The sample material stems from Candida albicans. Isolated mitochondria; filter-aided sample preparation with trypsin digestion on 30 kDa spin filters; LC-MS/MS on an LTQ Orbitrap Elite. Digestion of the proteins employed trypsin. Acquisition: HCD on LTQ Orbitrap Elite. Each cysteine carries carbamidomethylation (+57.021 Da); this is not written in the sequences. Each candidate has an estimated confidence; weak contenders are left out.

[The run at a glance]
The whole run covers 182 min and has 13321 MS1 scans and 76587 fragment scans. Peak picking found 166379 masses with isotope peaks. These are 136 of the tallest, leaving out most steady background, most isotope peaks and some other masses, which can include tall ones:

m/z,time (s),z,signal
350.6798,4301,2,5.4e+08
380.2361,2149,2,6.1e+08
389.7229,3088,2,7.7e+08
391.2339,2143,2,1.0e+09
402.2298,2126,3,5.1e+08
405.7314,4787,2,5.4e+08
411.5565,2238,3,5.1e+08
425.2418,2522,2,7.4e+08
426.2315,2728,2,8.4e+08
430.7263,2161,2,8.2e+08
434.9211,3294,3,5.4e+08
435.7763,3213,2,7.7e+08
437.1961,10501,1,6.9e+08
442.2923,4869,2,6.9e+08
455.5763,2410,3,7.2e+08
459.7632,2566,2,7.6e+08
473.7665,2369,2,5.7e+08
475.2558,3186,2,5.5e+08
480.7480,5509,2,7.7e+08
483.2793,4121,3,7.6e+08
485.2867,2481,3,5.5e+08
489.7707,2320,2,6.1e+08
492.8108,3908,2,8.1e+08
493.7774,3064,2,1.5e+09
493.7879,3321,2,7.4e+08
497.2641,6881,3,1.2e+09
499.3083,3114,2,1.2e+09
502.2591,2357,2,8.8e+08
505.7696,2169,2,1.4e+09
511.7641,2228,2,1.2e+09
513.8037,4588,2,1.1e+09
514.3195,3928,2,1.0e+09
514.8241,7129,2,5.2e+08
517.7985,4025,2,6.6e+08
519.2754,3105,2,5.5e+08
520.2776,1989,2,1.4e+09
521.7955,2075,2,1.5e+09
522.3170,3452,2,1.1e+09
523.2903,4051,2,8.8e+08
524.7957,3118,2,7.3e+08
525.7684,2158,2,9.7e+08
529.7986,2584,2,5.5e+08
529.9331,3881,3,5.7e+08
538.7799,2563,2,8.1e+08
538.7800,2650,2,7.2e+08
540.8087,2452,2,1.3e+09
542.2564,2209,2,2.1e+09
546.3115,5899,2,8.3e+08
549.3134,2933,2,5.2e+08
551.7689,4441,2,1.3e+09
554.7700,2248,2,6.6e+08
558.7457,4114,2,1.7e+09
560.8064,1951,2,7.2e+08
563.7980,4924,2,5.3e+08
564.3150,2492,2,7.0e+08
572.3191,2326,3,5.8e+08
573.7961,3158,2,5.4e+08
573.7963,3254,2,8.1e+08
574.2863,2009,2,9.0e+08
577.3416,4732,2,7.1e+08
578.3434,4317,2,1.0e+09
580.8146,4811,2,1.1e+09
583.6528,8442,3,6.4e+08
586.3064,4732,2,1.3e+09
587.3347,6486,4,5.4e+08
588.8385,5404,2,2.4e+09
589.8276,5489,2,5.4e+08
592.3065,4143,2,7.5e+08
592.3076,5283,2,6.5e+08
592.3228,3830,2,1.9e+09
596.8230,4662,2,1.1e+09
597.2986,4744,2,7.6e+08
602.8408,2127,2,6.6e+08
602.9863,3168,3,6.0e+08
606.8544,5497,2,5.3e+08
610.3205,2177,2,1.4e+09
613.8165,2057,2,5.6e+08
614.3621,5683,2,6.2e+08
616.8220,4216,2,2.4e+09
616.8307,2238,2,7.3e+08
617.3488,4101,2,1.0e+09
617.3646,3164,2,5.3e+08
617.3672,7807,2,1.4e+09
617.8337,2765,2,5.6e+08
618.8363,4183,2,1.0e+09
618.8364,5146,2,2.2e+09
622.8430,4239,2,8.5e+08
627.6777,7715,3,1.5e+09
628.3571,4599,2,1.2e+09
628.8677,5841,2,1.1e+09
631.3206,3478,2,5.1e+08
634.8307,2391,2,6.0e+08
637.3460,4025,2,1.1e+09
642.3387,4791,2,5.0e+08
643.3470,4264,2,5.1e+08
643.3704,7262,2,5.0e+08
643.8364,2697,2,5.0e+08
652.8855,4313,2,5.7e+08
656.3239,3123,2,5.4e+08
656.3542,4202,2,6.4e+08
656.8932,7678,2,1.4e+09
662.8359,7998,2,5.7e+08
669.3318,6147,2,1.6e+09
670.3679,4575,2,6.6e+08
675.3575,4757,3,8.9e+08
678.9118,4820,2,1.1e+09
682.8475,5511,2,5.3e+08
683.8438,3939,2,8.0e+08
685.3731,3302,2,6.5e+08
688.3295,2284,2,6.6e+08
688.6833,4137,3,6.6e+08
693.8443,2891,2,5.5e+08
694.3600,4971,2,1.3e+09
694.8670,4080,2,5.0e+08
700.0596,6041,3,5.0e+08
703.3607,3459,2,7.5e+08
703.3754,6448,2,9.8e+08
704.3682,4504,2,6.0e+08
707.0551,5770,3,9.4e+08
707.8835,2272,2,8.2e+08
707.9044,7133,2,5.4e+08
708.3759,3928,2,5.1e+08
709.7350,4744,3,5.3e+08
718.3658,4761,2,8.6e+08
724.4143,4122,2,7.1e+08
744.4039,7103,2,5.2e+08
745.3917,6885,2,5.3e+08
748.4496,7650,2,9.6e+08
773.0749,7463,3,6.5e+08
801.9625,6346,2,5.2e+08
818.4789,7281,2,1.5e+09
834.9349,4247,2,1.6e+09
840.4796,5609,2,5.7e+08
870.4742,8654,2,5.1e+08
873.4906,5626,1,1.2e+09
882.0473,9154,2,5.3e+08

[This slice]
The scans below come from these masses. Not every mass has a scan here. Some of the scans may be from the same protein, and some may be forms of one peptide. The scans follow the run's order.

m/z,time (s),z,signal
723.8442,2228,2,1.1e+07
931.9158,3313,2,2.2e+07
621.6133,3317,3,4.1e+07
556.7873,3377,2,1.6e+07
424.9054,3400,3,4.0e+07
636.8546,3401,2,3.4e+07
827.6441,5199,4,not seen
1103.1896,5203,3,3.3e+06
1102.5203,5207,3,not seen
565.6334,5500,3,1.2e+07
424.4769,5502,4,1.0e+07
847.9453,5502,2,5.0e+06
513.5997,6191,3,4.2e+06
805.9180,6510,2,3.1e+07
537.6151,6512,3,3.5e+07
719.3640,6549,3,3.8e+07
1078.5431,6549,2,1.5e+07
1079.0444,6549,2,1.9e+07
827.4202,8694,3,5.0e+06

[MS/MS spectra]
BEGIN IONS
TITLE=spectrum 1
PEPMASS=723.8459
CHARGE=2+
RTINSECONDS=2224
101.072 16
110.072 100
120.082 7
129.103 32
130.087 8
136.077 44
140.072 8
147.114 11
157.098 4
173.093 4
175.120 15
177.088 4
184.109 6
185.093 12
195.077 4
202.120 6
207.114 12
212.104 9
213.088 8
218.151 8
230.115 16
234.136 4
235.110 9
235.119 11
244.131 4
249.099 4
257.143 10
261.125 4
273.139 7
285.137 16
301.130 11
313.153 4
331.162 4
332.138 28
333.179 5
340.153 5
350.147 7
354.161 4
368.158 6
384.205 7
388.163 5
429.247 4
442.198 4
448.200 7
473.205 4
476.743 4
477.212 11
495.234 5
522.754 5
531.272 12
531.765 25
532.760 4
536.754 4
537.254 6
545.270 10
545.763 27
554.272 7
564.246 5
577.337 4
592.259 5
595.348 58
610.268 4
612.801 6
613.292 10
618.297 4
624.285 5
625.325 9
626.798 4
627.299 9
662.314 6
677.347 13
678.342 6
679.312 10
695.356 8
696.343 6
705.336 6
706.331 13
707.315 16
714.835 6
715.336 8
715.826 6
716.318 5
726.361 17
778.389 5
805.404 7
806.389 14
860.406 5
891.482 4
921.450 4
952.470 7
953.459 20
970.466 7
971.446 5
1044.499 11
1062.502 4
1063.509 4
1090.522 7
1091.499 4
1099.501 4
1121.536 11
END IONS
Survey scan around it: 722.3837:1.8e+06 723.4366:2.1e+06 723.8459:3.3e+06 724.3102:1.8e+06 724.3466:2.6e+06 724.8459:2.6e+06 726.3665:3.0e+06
Likeliest peptide: QTTQQHVFHYAS (confident)
From: Mitochondrial 37S ribosomal protein RSM26 (CAALFM_C504530WA, Q5AK82)
Peak identities:
* 101.072 = a1
* 110.072 = H immonium
* 120.082 = F immonium
* 136.077 = Y immonium
* 177.088 = y2
* 202.120 = a2
* 207.114 = internal YA-CO
* 212.104 = b2-H2O
* 213.088 = b2-NH3
* 230.115 = b2
* 235.110 = internal YA
* 257.143 = internal FH-CO
* 285.137 = internal FH
* 301.130 = internal HY
* 313.153 = b3-H2O
* 331.162 = b3
* 340.153 = y3
* 354.161 = b6-NH3^2+
* 384.205 = internal HVF
* 442.198 = b4-NH3
* 448.200 = internal FHY
* 476.743 = b8-H2O^2+
* 477.212 = y4
* 495.234 = internal TQQH
* 545.270 = b9-H2O^2+
* 545.763 = b9-NH3^2+
* 554.272 = b9^2+
* 624.285 = y5
* 626.798 = b10-H2O^2+
* 627.299 = b10-NH3^2+
* 662.314 = b11-H2O^2+
* 705.336 = y6-H2O
* 706.331 = b6-H2O
* 707.315 = b6-NH3
* 714.835 = parent-H2O^2+
* 715.336 = parent-NH3^2+
* 805.404 = b7-H2O
* 806.389 = b7-NH3
* 860.406 = y7
* 952.470 = b8-H2O
* 953.459 = b8-NH3
* 970.466 = b8
* 971.446 = y8-NH3
* 1090.522 = b9-NH3
* 1099.501 = y9-NH3

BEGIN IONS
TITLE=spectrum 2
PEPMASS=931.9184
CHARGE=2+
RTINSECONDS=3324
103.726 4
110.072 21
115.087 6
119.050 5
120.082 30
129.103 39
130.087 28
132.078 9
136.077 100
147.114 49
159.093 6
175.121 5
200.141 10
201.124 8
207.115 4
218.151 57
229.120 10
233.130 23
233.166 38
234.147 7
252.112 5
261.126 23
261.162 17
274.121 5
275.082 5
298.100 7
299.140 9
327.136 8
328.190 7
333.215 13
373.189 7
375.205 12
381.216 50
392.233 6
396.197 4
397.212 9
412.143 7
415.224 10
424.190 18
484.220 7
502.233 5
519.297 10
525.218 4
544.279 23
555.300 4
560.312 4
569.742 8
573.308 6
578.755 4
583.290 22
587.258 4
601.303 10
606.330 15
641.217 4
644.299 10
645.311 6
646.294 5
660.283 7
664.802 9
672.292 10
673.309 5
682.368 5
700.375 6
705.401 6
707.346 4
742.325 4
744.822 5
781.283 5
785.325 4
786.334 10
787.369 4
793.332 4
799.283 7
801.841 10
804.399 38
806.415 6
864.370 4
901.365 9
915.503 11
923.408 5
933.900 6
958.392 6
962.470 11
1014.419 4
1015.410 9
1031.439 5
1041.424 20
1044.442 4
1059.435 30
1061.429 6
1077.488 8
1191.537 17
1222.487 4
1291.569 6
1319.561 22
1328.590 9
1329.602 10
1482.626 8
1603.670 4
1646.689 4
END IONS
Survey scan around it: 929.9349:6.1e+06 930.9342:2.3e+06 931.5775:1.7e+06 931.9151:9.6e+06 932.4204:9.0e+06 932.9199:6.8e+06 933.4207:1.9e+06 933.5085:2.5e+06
Likeliest peptide: FINCHNDGTPYYYAK (confident)
From: Mitochondrial 37S ribosomal protein RSM26 (CAALFM_C504530WA, Q5AK82)
Peak identities:
* 110.072 = H immonium
* 120.082 = F immonium
* 129.103 = y1-H2O
* 130.087 = y1-NH3
* 136.077 = Y immonium
* 147.114 = y1
* 200.141 = y2-H2O
* 201.124 = y2-NH3
* 218.151 = y2
* 233.130 = internal PY-CO
* 233.166 = a2
* 252.112 = internal HN
* 261.126 = internal PY
* 261.162 = b2
* 275.082 = internal NC
* 298.100 = internal CH
* 299.140 = internal YY-CO
* 327.136 = internal YY
* 375.205 = b3
* 381.216 = y3
* 412.143 = internal NCH
* 424.190 = internal PYY
* 544.279 = y4
* 569.742 = b10-H2O^2+
* 578.755 = b10^2+
* 587.258 = y10-H2O^2+
* 644.299 = a5
* 660.283 = b11^2+
* 664.802 = y11^2+
* 672.292 = b5
* 707.346 = y5
* 744.822 = y12^2+
* 786.334 = b6
* 787.369 = y6-NH3
* 793.332 = y13-NH3^2+
* 801.841 = y13^2+
* 804.399 = y6
* 901.365 = b7
* 923.408 = parent-NH3^2+
* 958.392 = b8
* 962.470 = y8
* 1031.439 = a9
* 1041.424 = b9-H2O
* 1059.435 = b9
* 1077.488 = y9
* 1191.537 = y10
* 1291.569 = a11
* 1319.561 = b11
* 1328.590 = y11
* 1329.602 = y11 M+1
* 1482.626 = b12

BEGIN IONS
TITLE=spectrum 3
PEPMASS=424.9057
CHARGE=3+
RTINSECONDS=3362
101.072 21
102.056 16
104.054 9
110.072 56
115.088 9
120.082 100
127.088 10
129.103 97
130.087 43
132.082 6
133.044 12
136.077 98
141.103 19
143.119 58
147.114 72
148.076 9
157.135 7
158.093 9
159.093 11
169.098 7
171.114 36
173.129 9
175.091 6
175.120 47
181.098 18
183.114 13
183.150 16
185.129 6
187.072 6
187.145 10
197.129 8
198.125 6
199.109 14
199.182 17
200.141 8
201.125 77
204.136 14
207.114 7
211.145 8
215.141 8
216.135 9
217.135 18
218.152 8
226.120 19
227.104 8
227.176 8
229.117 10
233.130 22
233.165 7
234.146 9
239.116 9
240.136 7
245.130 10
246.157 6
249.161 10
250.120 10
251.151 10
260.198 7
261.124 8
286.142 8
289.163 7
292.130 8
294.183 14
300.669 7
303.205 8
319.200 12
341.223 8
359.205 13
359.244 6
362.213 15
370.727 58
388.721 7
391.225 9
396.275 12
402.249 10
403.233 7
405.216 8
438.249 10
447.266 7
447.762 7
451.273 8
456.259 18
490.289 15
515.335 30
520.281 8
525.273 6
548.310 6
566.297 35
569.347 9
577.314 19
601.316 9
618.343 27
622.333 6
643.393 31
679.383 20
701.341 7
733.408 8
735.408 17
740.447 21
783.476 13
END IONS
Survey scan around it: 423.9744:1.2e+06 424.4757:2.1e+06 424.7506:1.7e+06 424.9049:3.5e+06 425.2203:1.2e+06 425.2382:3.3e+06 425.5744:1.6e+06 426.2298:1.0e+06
Likeliest peptide: TPYQTLLHTAK (confident)
From: Mitochondrial 37S ribosomal protein RSM26 (CAALFM_C504530WA, Q5AK82)
Peak identities:
* 101.072 = Q immonium
* 110.072 = H immonium
* 129.103 = y1-H2O
* 130.087 = y1-NH3
* 136.077 = Y immonium
* 147.114 = y1
* 171.114 = a2
* 181.098 = b2-H2O
* 199.109 = b2
* 200.141 = y2-H2O
* 201.125 = y2-NH3
* 218.152 = y2
* 319.200 = y3
* 391.225 = y10^3+
* 438.249 = y4-H2O
* 447.266 = y8-H2O^2+
* 447.762 = y8-NH3^2+
* 456.259 = y4
* 569.347 = y5
* 783.476 = y7

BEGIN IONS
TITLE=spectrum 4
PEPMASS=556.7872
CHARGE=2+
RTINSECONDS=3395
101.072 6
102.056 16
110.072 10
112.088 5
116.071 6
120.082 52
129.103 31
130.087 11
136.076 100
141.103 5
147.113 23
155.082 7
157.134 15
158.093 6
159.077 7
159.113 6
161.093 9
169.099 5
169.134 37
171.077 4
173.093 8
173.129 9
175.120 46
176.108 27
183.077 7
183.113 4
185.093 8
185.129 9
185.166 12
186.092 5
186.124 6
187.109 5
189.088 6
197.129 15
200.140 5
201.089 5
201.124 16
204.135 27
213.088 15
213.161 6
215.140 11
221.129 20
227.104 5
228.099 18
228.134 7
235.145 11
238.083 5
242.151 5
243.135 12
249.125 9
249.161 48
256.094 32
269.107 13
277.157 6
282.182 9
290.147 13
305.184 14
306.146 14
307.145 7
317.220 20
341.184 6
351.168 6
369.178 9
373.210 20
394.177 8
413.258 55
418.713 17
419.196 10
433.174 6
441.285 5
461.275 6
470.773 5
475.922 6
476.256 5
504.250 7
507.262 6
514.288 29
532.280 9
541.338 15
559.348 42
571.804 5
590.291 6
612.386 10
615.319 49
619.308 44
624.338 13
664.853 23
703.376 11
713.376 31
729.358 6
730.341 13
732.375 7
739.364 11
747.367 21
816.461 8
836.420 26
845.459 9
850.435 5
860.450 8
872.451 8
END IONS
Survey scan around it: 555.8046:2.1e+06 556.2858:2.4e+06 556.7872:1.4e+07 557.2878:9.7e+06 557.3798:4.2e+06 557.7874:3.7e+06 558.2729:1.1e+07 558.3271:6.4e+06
Likeliest peptide: YIPDYGVTGK (probable)
From: Mitochondrial 37S ribosomal protein RSM26 (CAALFM_C504530WA, Q5AK82)
Peak identities:
* 129.103 = y1-H2O
* 130.087 = y1-NH3
* 136.076 = Y immonium
* 147.113 = y1
* 186.124 = y2-H2O
* 187.109 = y2-NH3
* 204.135 = y2
* 249.161 = a2
* 277.157 = b2
* 305.184 = y3
* 418.713 = y8^2+
* 433.174 = internal PDYG
* 461.275 = y5
* 624.338 = y6
* 739.364 = y7
* 836.420 = y8

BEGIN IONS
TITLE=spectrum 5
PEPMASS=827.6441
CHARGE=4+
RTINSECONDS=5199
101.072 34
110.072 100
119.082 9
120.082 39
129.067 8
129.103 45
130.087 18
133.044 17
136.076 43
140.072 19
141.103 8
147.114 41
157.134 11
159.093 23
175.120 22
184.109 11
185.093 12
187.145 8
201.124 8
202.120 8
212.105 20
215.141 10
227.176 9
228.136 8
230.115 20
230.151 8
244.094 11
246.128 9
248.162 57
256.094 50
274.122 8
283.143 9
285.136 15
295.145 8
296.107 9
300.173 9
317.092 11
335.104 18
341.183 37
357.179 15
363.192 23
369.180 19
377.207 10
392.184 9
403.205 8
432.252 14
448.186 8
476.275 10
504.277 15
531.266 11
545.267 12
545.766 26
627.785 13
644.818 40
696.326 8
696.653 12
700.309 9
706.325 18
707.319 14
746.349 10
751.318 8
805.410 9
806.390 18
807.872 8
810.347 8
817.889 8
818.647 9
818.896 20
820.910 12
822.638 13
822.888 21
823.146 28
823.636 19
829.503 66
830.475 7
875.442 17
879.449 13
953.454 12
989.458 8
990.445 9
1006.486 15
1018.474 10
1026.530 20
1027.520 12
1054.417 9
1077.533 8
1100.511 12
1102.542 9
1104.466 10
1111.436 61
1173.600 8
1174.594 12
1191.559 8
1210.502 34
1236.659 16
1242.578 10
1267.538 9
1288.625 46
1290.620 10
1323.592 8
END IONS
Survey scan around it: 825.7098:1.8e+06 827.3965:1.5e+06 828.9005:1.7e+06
Likeliest peptide: QTTQQHVFHYASMAHNNHFFFQQLDTK with an M+2 precursor (likely); or QTTQQHVFHYASMAHNN(deam)HFFFQQLDTK with an M+1 precursor (unlikely); or QTTQQHVFHYASMAHN(deam)NHFFFQQLDTK with an M+1 precursor (unlikely)
Deamidation and a 13C precursor both add about 1 Da.
From: Mitochondrial 37S ribosomal protein RSM26 (CAALFM_C504530WA, Q5AK82)
Peak identities (top candidate):
* 101.072 = a1
* 110.072 = H immonium
* 120.082 = F immonium
* 129.103 = y1-H2O
* 130.087 = y1-NH3
* 136.076 = Y immonium
* 147.114 = y1
* 202.120 = a2
* 212.105 = b2-H2O
* 230.115 = b2
* 230.151 = y2-H2O
* 248.162 = y2
* 357.179 = internal QLD
* 363.192 = y3
* 403.205 = b7-H2O^2+
* 476.275 = y4
* 545.267 = b9-H2O^2+
* 545.766 = b9-NH3^2+
* 706.325 = b6-H2O
* 707.319 = b6-NH3
* 806.390 = b7-NH3
* 822.638 = parent-H2O^4+
* 822.888 = parent-NH3^4+
* 823.146 = parent-NH3^4+ M+1
* 953.454 = b8-NH3
* 1018.474 = y17^2+
* 1026.530 = y8
* 1173.600 = y9
* 1174.594 = y9 M+1

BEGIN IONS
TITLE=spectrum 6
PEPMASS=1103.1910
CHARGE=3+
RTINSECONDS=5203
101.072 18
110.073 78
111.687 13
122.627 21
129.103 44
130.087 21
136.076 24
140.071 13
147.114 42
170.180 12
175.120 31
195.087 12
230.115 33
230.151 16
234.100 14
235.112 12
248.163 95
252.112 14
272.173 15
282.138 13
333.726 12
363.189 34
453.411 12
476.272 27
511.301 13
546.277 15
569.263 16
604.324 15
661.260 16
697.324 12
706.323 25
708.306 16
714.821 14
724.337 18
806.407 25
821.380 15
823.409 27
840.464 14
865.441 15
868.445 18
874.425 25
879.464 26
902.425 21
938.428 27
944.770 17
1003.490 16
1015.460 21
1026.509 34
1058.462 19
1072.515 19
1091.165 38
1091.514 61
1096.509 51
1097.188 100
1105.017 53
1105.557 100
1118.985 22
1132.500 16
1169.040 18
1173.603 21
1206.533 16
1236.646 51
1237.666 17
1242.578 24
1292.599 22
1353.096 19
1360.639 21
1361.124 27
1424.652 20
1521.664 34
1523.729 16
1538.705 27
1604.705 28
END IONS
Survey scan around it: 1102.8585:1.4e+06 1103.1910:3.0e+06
Likeliest peptide: QTTQQHVFHYASMAHN(deam)NHFFFQQLDTK with an M+1 precursor (possible); or QTTQQHVFHYASMAHNN(deam)HFFFQQLDTK with an M+1 precursor (unlikely); or QTTQQHVFHYASMAHNNHFFFQQLDTK with an M+2 precursor (unlikely)
Deamidation and a 13C precursor both add about 1 Da.
From: Mitochondrial 37S ribosomal protein RSM26 (CAALFM_C504530WA, Q5AK82)
Peak identities (top candidate):
* 101.072 = a1
* 110.073 = H immonium
* 129.103 = y1-H2O
* 130.087 = y1-NH3
* 136.076 = Y immonium
* 147.114 = y1
* 230.115 = b2
* 230.151 = y2-H2O
* 248.163 = y2
* 252.112 = internal NH
* 363.189 = y3
* 476.272 = y4
* 569.263 = b5-H2O
* 604.324 = y5
* 706.323 = b6-H2O
* 724.337 = b6
* 823.409 = b7
* 874.425 = y14^2+
* 879.464 = y7
* 1026.509 = y8
* 1058.462 = b18-H2O^2+
* 1091.514 = y18-H2O^2+
* 1097.188 = parent-NH3^3+
* 1132.500 = b19-NH3^2+
* 1169.040 = y19^2+
* 1173.603 = y9
* 1242.578 = y20^2+
* 1360.639 = y22^2+
* 1424.652 = y23^2+
* 1521.664 = b25-NH3^2+

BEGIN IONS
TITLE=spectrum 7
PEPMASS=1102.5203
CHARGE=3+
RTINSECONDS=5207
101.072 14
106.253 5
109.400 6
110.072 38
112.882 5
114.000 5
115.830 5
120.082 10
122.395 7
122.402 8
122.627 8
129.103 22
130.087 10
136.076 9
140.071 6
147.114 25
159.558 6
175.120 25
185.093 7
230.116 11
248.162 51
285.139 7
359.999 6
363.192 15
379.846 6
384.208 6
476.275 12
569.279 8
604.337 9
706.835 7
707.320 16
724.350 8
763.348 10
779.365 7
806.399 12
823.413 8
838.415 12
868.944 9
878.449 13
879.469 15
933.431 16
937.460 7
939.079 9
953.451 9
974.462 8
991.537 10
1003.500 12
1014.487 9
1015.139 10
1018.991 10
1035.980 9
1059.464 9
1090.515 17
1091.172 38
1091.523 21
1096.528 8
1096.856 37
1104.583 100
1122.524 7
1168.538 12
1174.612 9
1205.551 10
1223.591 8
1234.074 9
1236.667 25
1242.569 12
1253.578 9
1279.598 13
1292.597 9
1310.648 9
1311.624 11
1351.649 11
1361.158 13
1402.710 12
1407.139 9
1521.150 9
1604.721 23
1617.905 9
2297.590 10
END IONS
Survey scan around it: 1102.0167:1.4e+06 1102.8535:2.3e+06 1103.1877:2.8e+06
Likeliest peptide: QTTQQHVFHYASMAHNNHFFFQQLDTK (probable)
From: Mitochondrial 37S ribosomal protein RSM26 (CAALFM_C504530WA, Q5AK82)
Peak identities:
* 101.072 = a1
* 110.072 = H immonium
* 120.082 = F immonium
* 129.103 = y1-H2O
* 130.087 = y1-NH3
* 136.076 = Y immonium
* 147.114 = y1
* 230.116 = b2
* 248.162 = y2
* 363.192 = y3
* 384.208 = internal HVF
* 476.275 = y4
* 569.279 = b5-H2O
* 604.337 = y5
* 707.320 = b6-NH3
* 724.350 = b6
* 806.399 = b7-NH3
* 823.413 = b7
* 838.415 = y13^2+
* 879.469 = y7
* 953.451 = b8-NH3
* 974.462 = y16-NH3^2+
* 1090.515 = b9-NH3
* 1091.523 = y18-NH3^2+
* 1096.528 = parent-H2O^3+
* 1096.856 = parent-NH3^3+
* 1168.538 = y19^2+
* 1205.551 = b20-NH3^2+
* 1253.578 = b10-NH3
* 1310.648 = y10
* 1351.649 = y22-NH3^2+
* 1407.139 = b23-NH3^2+

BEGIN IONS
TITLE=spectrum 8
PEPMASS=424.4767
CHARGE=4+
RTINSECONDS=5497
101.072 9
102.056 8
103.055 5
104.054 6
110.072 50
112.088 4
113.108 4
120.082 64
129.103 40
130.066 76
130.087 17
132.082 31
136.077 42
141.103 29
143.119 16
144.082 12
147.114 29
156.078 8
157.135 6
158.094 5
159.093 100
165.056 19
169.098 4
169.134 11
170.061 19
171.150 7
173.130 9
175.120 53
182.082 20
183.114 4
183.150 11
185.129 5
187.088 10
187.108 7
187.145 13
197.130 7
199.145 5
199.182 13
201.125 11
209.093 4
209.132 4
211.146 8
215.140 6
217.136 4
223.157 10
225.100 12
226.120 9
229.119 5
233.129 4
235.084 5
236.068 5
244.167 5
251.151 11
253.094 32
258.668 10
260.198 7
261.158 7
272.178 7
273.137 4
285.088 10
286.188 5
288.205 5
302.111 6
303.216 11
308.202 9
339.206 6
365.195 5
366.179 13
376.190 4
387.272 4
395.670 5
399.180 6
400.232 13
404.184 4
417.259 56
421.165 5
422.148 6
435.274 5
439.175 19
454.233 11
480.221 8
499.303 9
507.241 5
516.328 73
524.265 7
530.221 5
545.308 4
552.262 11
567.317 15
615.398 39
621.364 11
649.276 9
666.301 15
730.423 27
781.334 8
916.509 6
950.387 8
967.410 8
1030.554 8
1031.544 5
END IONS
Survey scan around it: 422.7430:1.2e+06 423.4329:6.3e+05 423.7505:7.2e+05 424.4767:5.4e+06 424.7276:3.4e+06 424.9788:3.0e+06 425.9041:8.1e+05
Likeliest peptide: LWDHINWDVVNKR (confident)
From: Mitochondrial 37S ribosomal protein RSM26 (CAALFM_C504530WA, Q5AK82)
Peak identities:
* 110.072 = H immonium
* 112.088 = R-NH3 immonium
* 158.094 = y1-NH3
* 159.093 = W immonium
* 175.120 = y1
* 209.132 = y3^2+
* 258.668 = y4^2+
* 272.178 = a2
* 286.188 = y2-NH3
* 303.216 = y2
* 308.202 = y5^2+
* 365.195 = internal HIN
* 366.179 = internal DHI
* 400.232 = y3-NH3
* 417.259 = y3
* 439.175 = internal WDH
* 480.221 = internal DHIN
* 499.303 = y4-NH3
* 516.328 = y4
* 524.265 = a4
* 552.262 = b4
* 615.398 = y5
* 730.423 = y6
* 916.509 = y7
* 1030.554 = y8

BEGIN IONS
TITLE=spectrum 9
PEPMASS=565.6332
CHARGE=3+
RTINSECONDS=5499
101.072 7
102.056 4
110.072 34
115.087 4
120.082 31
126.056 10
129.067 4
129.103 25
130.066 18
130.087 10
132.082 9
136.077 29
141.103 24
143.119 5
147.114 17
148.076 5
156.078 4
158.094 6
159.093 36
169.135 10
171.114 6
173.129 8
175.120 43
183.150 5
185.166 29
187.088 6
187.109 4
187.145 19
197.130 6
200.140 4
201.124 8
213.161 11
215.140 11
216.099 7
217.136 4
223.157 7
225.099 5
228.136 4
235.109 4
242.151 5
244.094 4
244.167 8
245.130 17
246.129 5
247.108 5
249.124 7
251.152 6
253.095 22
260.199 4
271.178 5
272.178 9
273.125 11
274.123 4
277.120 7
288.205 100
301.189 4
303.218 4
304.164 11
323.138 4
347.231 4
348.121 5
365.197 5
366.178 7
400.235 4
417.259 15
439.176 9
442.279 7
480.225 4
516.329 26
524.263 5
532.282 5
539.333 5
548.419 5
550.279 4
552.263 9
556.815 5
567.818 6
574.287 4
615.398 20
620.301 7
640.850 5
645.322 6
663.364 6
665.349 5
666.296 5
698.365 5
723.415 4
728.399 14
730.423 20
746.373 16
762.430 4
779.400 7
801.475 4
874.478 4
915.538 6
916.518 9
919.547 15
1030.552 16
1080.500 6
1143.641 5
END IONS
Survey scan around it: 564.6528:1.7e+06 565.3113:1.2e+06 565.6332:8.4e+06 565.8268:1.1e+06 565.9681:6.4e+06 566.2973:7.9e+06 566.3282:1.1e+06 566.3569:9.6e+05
The same neutral mass as scan 8, at another charge and at about the same time. Shared peaks include that scan's y1, y2, y3, y4, y5, y6, y7 and y8.
Likeliest peptide: LWDHINWDVVNKR (confident)
From: Mitochondrial 37S ribosomal protein RSM26 (CAALFM_C504530WA, Q5AK82)
Peak identities:
* 110.072 = H immonium
* 158.094 = y1-NH3
* 159.093 = W immonium
* 175.120 = y1
* 272.178 = a2
* 303.218 = y2
* 365.197 = internal HIN
* 366.178 = internal DHI
* 400.235 = y3-NH3
* 417.259 = y3
* 439.176 = internal WDH
* 480.225 = internal DHIN
* 516.329 = y4
* 524.263 = a4
* 552.263 = b4
* 615.398 = y5
* 640.850 = y10^2+
* 665.349 = b5
* 698.365 = y11^2+
* 730.423 = y6
* 916.518 = y7
* 1030.552 = y8
* 1080.500 = b8
* 1143.641 = y9

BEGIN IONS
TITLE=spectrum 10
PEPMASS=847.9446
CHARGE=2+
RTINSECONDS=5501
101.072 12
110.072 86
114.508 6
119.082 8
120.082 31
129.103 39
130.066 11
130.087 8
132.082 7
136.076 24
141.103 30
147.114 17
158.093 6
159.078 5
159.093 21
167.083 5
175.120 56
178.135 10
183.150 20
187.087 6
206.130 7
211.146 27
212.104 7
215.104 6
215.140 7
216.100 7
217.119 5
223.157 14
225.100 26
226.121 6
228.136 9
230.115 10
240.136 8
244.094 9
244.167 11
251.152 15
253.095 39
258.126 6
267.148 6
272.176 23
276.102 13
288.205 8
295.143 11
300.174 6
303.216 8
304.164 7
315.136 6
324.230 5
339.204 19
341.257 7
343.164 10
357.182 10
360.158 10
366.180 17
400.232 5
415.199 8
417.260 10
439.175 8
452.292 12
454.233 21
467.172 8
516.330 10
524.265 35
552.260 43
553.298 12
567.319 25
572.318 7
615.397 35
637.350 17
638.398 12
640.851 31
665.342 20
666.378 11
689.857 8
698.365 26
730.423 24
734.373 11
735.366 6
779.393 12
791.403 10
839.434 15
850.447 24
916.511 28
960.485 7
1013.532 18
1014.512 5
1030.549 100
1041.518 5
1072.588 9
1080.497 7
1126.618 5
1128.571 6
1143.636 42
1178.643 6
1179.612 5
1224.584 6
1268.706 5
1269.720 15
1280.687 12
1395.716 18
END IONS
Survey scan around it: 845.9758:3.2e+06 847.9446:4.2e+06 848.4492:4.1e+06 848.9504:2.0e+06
Same neutral mass as scan 8, at another charge and at about the same time. The peaks in common include that scan's y1, y2, y3, y4, y5, y6, y7 and y8.
Likeliest peptide: LWDHINWDVVNKR (confident)
From: Mitochondrial 37S ribosomal protein RSM26 (CAALFM_C504530WA, Q5AK82)
Peak identities:
* 110.072 = H immonium
* 158.093 = y1-NH3
* 159.093 = W immonium
* 175.120 = y1
* 215.104 = internal DV
* 223.157 = internal HI-CO
* 225.100 = internal DH-CO
* 228.136 = internal IN
* 251.152 = internal HI
* 253.095 = internal DH
* 272.176 = a2
* 300.174 = b2
* 303.216 = y2
* 366.180 = internal DHI
* 400.232 = y3-NH3
* 415.199 = b3
* 417.260 = y3
* 439.175 = internal WDH
* 516.330 = y4
* 524.265 = a4
* 552.260 = b4
* 572.318 = y9^2+
* 615.397 = y5
* 637.350 = a5
* 640.851 = y10^2+
* 665.342 = b5
* 689.857 = y11-NH3^2+
* 698.365 = y11^2+
* 730.423 = y6
* 779.393 = b6
* 791.403 = y12^2+
* 839.434 = parent-NH3^2+
* 916.511 = y7
* 1013.532 = y8-NH3
* 1030.549 = y8
* 1080.497 = b8
* 1126.618 = y9-NH3
* 1143.636 = y9
* 1280.687 = y10
* 1395.716 = y11

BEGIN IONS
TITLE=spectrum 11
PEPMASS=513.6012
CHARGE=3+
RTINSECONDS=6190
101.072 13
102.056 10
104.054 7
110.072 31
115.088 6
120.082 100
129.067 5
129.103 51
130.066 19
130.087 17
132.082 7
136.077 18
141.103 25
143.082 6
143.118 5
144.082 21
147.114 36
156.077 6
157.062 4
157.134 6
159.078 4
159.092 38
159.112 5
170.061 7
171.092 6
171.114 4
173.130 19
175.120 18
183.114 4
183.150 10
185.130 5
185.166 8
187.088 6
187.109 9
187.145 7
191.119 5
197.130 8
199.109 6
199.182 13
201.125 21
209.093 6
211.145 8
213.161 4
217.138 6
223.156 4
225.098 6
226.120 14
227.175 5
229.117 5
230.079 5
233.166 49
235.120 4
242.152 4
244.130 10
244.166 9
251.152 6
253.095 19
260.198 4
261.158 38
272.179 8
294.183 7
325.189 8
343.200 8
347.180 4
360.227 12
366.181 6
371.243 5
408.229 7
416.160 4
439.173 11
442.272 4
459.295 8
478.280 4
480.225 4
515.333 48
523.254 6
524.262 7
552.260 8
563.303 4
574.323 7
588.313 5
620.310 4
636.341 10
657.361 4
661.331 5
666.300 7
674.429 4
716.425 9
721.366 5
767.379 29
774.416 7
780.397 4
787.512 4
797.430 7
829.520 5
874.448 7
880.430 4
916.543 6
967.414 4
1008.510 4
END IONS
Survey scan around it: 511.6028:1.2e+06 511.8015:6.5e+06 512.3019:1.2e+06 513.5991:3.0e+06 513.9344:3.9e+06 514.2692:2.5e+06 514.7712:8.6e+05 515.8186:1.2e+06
Compared with scan 10, this peptide measures about 156.09 Da lighter. Shared peaks include scan 10's b4. Moved by the same mass, divided by the ion's charge: scan 10's y4 to 360.227 (y3 here), y5 to 459.295 (y4 here), y6 to 574.323 (y5 here), y8 to 874.448 (y7 here), y11^2+ to 620.310 (y10^2+ here).
Likeliest peptide: LWDHINWDVVNK (confident)
From: Mitochondrial 37S ribosomal protein RSM26 (CAALFM_C504530WA, Q5AK82)
Peak identities:
* 110.072 = H immonium
* 129.103 = y1-H2O
* 130.087 = y1-NH3
* 147.114 = y1
* 159.092 = W immonium
* 244.130 = y2-NH3
* 261.158 = y2
* 272.179 = a2
* 343.200 = y3-NH3
* 360.227 = y3
* 366.181 = internal DHI
* 416.160 = internal NWD
* 439.173 = internal WDH
* 442.272 = y4-NH3
* 459.295 = y4
* 480.225 = internal DHIN
* 524.262 = a4
* 552.260 = b4
* 574.323 = y5
* 620.310 = y10^2+
* 874.448 = y7

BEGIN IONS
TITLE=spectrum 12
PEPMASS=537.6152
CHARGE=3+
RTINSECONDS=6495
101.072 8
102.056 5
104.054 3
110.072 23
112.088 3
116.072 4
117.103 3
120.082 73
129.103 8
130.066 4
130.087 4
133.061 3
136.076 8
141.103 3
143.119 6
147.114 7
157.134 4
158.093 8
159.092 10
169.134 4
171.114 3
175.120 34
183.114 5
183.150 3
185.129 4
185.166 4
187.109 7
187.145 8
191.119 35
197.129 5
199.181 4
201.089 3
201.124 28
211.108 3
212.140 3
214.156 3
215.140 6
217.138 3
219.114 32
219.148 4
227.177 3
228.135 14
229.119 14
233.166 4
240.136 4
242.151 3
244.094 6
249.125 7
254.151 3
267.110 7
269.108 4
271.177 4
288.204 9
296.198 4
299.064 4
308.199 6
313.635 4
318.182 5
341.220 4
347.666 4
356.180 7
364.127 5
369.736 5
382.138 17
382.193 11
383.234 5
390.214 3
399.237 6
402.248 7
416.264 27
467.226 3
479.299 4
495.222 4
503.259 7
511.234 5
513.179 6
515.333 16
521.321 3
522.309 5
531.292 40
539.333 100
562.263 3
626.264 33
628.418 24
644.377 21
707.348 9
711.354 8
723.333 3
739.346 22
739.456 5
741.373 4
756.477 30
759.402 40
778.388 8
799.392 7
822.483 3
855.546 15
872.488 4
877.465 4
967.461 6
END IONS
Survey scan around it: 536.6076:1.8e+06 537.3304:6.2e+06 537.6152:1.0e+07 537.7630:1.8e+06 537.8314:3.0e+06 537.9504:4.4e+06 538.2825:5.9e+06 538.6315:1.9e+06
Likeliest peptide: LMHEDILDLDQLR (confident)
From: Mitochondrial 37S ribosomal protein RSM26 (CAALFM_C504530WA, Q5AK82)
Peak identities:
* 101.072 = Q immonium
* 102.056 = E immonium
* 104.054 = M immonium
* 110.072 = H immonium
* 112.088 = R-NH3 immonium
* 158.093 = y1-NH3
* 175.120 = y1
* 217.138 = a2
* 271.177 = y2-NH3
* 288.204 = y2
* 313.635 = b5^2+
* 364.127 = internal HED-H2O
* 382.138 = internal HED
* 382.193 = b3
* 399.237 = y3-NH3
* 416.264 = y3
* 495.222 = internal HEDI
* 511.234 = b4
* 513.179 = internal MHED
* 531.292 = y4
* 626.264 = b5
* 644.377 = y5
* 711.354 = a6
* 739.346 = b6
* 759.402 = y6
* 872.488 = y7
* 967.461 = b8
Probably mixed in: AFVQILNIR [z=2] - b2 219.114, b3 318.182, y3 402.248, y4 515.333, y5 628.418, y6 756.477, y7 855.546

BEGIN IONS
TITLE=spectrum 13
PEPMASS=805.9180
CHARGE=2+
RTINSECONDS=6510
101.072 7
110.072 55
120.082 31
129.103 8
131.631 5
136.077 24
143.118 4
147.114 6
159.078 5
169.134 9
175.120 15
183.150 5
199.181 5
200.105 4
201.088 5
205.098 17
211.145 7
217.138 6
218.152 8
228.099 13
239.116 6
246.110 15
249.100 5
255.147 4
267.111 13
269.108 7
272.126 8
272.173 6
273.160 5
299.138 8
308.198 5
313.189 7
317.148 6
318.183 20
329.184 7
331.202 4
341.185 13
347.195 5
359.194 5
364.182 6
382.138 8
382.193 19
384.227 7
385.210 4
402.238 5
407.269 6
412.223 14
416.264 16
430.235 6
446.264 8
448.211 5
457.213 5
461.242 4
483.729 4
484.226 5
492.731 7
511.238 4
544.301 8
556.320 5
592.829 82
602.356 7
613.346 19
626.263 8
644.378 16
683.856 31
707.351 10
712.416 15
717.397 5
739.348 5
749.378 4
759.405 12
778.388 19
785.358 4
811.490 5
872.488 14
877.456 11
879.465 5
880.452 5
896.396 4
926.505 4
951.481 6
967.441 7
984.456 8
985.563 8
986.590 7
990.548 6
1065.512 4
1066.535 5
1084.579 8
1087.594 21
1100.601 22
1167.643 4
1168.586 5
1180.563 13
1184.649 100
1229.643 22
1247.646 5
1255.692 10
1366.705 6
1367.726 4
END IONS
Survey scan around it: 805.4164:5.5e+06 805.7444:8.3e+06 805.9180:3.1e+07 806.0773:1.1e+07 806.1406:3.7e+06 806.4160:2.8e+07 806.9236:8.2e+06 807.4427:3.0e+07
Same neutral mass as scan 12, at another charge and at about the same time. Recurring here: that scan's b4, b5, b6, y1, y3, y5, y6 and y7.
Likeliest peptide: LMHEDILDLDQLR (confident)
From: Mitochondrial 37S ribosomal protein RSM26 (CAALFM_C504530WA, Q5AK82)
Peak identities:
* 101.072 = Q immonium
* 110.072 = H immonium
* 175.120 = y1
* 217.138 = a2
* 364.182 = b3-H2O
* 382.138 = internal HED
* 382.193 = b3
* 416.264 = y3
* 511.238 = b4
* 626.263 = b5
* 644.378 = y5
* 683.856 = y11^2+
* 739.348 = b6
* 749.378 = y12^2+
* 759.405 = y6
* 872.488 = y7
* 1100.601 = y9
* 1229.643 = y10
* 1366.705 = y11

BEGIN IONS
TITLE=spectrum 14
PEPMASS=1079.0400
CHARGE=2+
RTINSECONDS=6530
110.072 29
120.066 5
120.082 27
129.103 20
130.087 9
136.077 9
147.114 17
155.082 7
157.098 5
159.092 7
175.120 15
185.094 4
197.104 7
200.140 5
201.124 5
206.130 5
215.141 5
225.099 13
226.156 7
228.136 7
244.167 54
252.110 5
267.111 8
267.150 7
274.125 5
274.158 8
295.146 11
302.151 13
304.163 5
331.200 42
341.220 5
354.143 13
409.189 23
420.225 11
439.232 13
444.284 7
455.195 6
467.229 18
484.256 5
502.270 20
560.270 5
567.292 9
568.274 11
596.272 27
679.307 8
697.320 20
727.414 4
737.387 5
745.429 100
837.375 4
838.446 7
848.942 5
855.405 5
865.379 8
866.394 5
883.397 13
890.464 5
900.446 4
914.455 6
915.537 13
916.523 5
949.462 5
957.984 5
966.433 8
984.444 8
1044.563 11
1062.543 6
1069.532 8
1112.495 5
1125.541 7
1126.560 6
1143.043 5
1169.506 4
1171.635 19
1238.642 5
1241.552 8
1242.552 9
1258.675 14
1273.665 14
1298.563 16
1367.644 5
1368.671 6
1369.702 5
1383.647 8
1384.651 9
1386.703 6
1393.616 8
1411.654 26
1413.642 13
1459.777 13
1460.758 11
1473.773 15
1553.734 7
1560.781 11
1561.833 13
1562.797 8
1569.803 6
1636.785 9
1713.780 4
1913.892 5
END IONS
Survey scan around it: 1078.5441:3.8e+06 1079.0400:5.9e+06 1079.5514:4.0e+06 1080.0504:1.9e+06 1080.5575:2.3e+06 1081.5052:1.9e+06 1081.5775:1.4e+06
Likeliest peptide: LESHETWTQEGIPGFLSPK with an M+1 precursor (confident)
From: Mitochondrial 37S ribosomal protein RSM26 (CAALFM_C504530WA, Q5AK82)
Peak identities:
* 110.072 = H immonium
* 120.082 = F immonium
* 129.103 = y1-H2O
* 130.087 = y1-NH3
* 147.114 = y1
* 155.082 = internal PG
* 157.098 = internal SP-CO
* 159.092 = W immonium
* 185.094 = internal SP
* 197.104 = internal SH-CO
* 201.124 = internal LS
* 215.141 = a2
* 225.099 = internal SH
* 226.156 = y2-H2O
* 244.167 = y2
* 267.111 = internal HE
* 302.151 = internal PGF
* 331.200 = y3
* 354.143 = internal ESH
* 439.232 = a4
* 444.284 = y4
* 467.229 = b4
* 502.270 = internal PGFLS
* 568.274 = a5
* 596.272 = b5
* 679.307 = b6-H2O
* 697.320 = b6
* 727.414 = y7-H2O
* 745.429 = y7
* 855.405 = a7
* 865.379 = b7-H2O
* 883.397 = b7
* 915.537 = y9
* 966.433 = b8-H2O
* 984.444 = b8
* 1044.563 = y10
* 1069.532 = parent-H2O^2+
* 1112.495 = b9
* 1241.552 = b10
* 1242.552 = b10 M+1
* 1298.563 = b11
* 1411.654 = b12
* 1459.777 = y13

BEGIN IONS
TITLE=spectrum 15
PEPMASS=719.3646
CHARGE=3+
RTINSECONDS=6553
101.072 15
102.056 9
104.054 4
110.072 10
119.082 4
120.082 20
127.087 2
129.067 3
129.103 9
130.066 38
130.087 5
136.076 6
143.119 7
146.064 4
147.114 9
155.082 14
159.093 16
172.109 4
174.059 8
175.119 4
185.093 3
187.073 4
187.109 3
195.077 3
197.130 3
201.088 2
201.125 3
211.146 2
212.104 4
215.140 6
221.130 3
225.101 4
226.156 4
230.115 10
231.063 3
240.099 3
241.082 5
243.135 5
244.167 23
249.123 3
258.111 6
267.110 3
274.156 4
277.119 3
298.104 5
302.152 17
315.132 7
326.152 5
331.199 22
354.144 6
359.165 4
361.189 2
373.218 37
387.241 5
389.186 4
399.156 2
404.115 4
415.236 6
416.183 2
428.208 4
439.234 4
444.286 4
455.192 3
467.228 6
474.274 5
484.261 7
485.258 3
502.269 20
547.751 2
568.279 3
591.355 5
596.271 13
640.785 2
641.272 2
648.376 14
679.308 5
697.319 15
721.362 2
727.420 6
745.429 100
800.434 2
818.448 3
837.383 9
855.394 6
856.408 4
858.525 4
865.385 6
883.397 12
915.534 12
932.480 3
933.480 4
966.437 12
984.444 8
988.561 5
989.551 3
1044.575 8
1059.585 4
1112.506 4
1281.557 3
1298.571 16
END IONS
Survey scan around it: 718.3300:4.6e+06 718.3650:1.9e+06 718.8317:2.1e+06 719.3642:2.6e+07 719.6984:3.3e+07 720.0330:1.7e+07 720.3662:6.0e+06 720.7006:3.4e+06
Likeliest peptide: LESHETWTQEGIPGFLSPK (confident)
From: Mitochondrial 37S ribosomal protein RSM26 (CAALFM_C504530WA, Q5AK82)
Peak identities:
* 101.072 = Q immonium
* 102.056 = E immonium
* 110.072 = H immonium
* 120.082 = F immonium
* 127.087 = internal PG-CO
* 129.103 = y1-H2O
* 130.087 = y1-NH3
* 147.114 = y1
* 155.082 = internal PG
* 159.093 = W immonium
* 185.093 = internal SP
* 187.073 = internal EG
* 201.125 = internal LS
* 211.146 = internal IP
* 212.104 = internal TQ-H2O
* 215.140 = a2
* 225.101 = internal SH
* 226.156 = y2-H2O
* 230.115 = internal TQ
* 240.099 = internal QE-H2O
* 243.135 = b2
* 244.167 = y2
* 258.111 = internal QE
* 267.110 = internal HE
* 302.152 = internal PGF
* 315.132 = internal QEG
* 331.199 = y3
* 354.144 = internal ESH
* 373.218 = y7^2+
* 389.186 = internal TWT
* 415.236 = internal IPGF
* 416.183 = internal TQEG
* 439.234 = a4
* 444.286 = y4
* 455.192 = internal SHET
* 467.228 = b4
* 502.269 = internal PGFLS
* 547.751 = b9-H2O^2+
* 568.279 = a5
* 591.355 = y5
* 596.271 = b5
* 640.785 = b11-H2O^2+
* 641.272 = b11-NH3^2+
* 648.376 = y6
* 679.308 = b6-H2O
* 697.319 = b6
* 727.420 = y7-H2O
* 745.429 = y7
* 865.385 = b7-H2O
* 883.397 = b7
* 915.534 = y9
* 966.437 = b8-H2O
* 984.444 = b8
* 1044.575 = y10
* 1112.506 = b9
* 1281.557 = b11-NH3
* 1298.571 = b11

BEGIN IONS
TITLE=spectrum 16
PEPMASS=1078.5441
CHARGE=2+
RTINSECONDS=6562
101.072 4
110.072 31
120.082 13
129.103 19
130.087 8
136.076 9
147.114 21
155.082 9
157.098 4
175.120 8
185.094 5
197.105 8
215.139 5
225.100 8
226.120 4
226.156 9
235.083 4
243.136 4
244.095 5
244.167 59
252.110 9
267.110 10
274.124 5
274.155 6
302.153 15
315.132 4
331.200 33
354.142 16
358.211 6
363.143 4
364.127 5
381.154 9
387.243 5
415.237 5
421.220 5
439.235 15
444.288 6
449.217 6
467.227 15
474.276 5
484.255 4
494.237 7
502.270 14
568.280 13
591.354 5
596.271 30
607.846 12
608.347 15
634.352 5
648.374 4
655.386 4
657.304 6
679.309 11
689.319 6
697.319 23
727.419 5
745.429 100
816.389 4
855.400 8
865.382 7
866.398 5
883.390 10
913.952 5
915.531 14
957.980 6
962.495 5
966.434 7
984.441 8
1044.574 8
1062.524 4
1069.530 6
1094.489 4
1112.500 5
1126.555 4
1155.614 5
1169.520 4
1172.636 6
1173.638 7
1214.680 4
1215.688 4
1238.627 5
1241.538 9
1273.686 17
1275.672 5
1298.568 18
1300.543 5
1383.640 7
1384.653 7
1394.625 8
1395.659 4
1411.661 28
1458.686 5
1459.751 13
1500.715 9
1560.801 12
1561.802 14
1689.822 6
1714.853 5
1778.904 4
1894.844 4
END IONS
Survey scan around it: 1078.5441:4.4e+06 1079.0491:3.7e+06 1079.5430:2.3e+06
The same neutral mass as scan 15, in a different charge state and at about the same time. Shared peaks include that scan's y2, y3, y4, y5, y6, y7, y9 and y10.
Likeliest peptide: LESHETWTQEGIPGFLSPK (confident)
From: Mitochondrial 37S ribosomal protein RSM26 (CAALFM_C504530WA, Q5AK82)
Peak identities:
* 101.072 = Q immonium
* 110.072 = H immonium
* 120.082 = F immonium
* 129.103 = y1-H2O
* 130.087 = y1-NH3
* 147.114 = y1
* 155.082 = internal PG
* 157.098 = internal SP-CO
* 185.094 = internal SP
* 197.105 = internal SH-CO
* 215.139 = a2
* 225.100 = internal SH
* 226.156 = y2-H2O
* 243.136 = b2
* 244.167 = y2
* 267.110 = internal HE
* 302.153 = internal PGF
* 315.132 = internal QEG
* 331.200 = y3
* 354.142 = internal ESH
* 415.237 = internal IPGF
* 439.235 = a4
* 444.288 = y4
* 449.217 = b4-H2O
* 467.227 = b4
* 502.270 = internal PGFLS
* 591.354 = y5
* 596.271 = b5
* 648.374 = y6
* 679.309 = b6-H2O
* 697.319 = b6
* 727.419 = y7-H2O
* 745.429 = y7
* 855.400 = a7
* 865.382 = b7-H2O
* 883.390 = b7
* 913.952 = y16^2+
* 915.531 = y9
* 966.434 = b8-H2O
* 984.441 = b8
* 1044.574 = y10
* 1069.530 = parent-H2O^2+
* 1094.489 = b9-H2O
* 1112.500 = b9
* 1155.614 = y11-NH3
* 1172.636 = y11
* 1173.638 = y11 M+1
* 1241.538 = b10
* 1273.686 = y12
* 1298.568 = b11
* 1394.625 = b12-NH3
* 1411.661 = b12
* 1459.751 = y13
* 1560.801 = y14
* 1561.802 = y14 M+1
* 1689.822 = y15

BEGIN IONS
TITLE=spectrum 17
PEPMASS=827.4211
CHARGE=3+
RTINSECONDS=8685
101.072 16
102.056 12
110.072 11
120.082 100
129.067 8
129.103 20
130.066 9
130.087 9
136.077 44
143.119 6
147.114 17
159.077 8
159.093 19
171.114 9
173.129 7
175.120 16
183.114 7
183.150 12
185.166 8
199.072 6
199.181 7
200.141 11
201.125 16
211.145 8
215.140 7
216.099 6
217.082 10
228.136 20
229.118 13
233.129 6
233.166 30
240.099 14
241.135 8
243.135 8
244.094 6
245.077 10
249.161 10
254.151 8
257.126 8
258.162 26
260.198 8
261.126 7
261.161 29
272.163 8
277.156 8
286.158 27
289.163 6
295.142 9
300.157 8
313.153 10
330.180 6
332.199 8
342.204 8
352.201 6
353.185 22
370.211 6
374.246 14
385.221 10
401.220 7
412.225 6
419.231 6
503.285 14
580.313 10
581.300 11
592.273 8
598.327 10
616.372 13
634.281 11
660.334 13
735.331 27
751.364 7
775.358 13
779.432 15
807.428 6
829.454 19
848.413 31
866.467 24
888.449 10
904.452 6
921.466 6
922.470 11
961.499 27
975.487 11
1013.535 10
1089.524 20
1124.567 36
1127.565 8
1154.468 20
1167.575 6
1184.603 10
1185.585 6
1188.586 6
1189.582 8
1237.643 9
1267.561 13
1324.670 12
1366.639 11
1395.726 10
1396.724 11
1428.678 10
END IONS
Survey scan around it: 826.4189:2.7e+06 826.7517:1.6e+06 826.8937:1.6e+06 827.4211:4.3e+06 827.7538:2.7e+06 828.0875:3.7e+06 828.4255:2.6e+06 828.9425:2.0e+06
Likeliest peptide: QQLLDLNGGIDEGNFSYLENLK (confident)
From: Mitochondrial 37S ribosomal protein RSM26 (CAALFM_C504530WA, Q5AK82)
Peak identities:
* 101.072 = a1
* 102.056 = E immonium
* 120.082 = F immonium
* 129.103 = y1-H2O
* 130.087 = y1-NH3
* 136.077 = Y immonium
* 147.114 = y1
* 228.136 = internal GGI
* 240.099 = b2-NH3
* 257.126 = b2
* 260.198 = y2
* 342.204 = internal LLD
* 352.201 = b3-H2O
* 353.185 = b3-NH3
* 370.211 = b3
* 374.246 = y3
* 503.285 = y4
* 580.313 = b5-H2O
* 581.300 = b5-NH3
* 598.327 = b5
* 616.372 = y5
* 779.432 = y6
* 866.467 = y7
* 922.470 = b9-NH3
* 1013.535 = y8
* 1127.565 = y9
* 1167.575 = y10-NH3
* 1184.603 = y10
* 1428.678 = y12
Probably mixed in: ESFDLTGLLPSQVNSLDEQVER [z=3] - y1 175.120, b2 217.082, y5 660.334, y6 775.358, y7 888.449, y8 975.487, y9 1089.524, y10 1188.586

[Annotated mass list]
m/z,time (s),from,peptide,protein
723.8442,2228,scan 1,QTTQQHVFHYAS,Mitochondrial 37S ribosomal protein RSM26 (Q5AK82)
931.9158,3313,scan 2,FINCHNDGTPYYYAK,Mitochondrial 37S ribosomal protein RSM26 (Q5AK82)
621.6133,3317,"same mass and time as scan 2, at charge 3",FINCHNDGTPYYYAK,Mitochondrial 37S ribosomal protein RSM26 (Q5AK82)
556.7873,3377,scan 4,YIPDYGVTGK,Mitochondrial 37S ribosomal protein RSM26 (Q5AK82)
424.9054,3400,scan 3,TPYQTLLHTAK,Mitochondrial 37S ribosomal protein RSM26 (Q5AK82)
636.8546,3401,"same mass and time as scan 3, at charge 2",TPYQTLLHTAK,Mitochondrial 37S ribosomal protein RSM26 (Q5AK82)
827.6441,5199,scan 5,QTTQQHVFHYASMAHNNHFFFQQLDTK with an M+2 precursor (uncertain),Mitochondrial 37S ribosomal protein RSM26 (Q5AK82)
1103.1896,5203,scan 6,QTTQQHVFHYASMAHN(deam)NHFFFQQLDTK with an M+1 precursor (uncertain),Mitochondrial 37S ribosomal protein RSM26 (Q5AK82)
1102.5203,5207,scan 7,QTTQQHVFHYASMAHNNHFFFQQLDTK,Mitochondrial 37S ribosomal protein RSM26 (Q5AK82)
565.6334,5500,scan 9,LWDHINWDVVNKR,Mitochondrial 37S ribosomal protein RSM26 (Q5AK82)
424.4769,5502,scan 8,LWDHINWDVVNKR,Mitochondrial 37S ribosomal protein RSM26 (Q5AK82)
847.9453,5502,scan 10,LWDHINWDVVNKR,Mitochondrial 37S ribosomal protein RSM26 (Q5AK82)
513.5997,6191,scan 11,LWDHINWDVVNK,Mitochondrial 37S ribosomal protein RSM26 (Q5AK82)
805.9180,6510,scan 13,LMHEDILDLDQLR,Mitochondrial 37S ribosomal protein RSM26 (Q5AK82)
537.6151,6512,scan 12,LMHEDILDLDQLR,Mitochondrial 37S ribosomal protein RSM26 (Q5AK82)
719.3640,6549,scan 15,LESHETWTQEGIPGFLSPK,Mitochondrial 37S ribosomal protein RSM26 (Q5AK82)
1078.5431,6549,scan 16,LESHETWTQEGIPGFLSPK,Mitochondrial 37S ribosomal protein RSM26 (Q5AK82)
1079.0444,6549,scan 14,LESHETWTQEGIPGFLSPK with an M+1 precursor,Mitochondrial 37S ribosomal protein RSM26 (Q5AK82)
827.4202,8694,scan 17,QQLLDLNGGIDEGNFSYLENLK,Mitochondrial 37S ribosomal protein RSM26 (Q5AK82)

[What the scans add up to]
- Scans 1, 2, 3, 4, 5, 6, 7, 8, 9, 10, 11, 12, 13, 14, 15, 16 and 17: 10 peptides of Mitochondrial 37S ribosomal protein RSM26 (CAALFM_C504530WA, Q5AK82). These scans cover residues 29-47, 77-114, 130-142, 170-206, 230-239 and 246-258 of its 262 residues.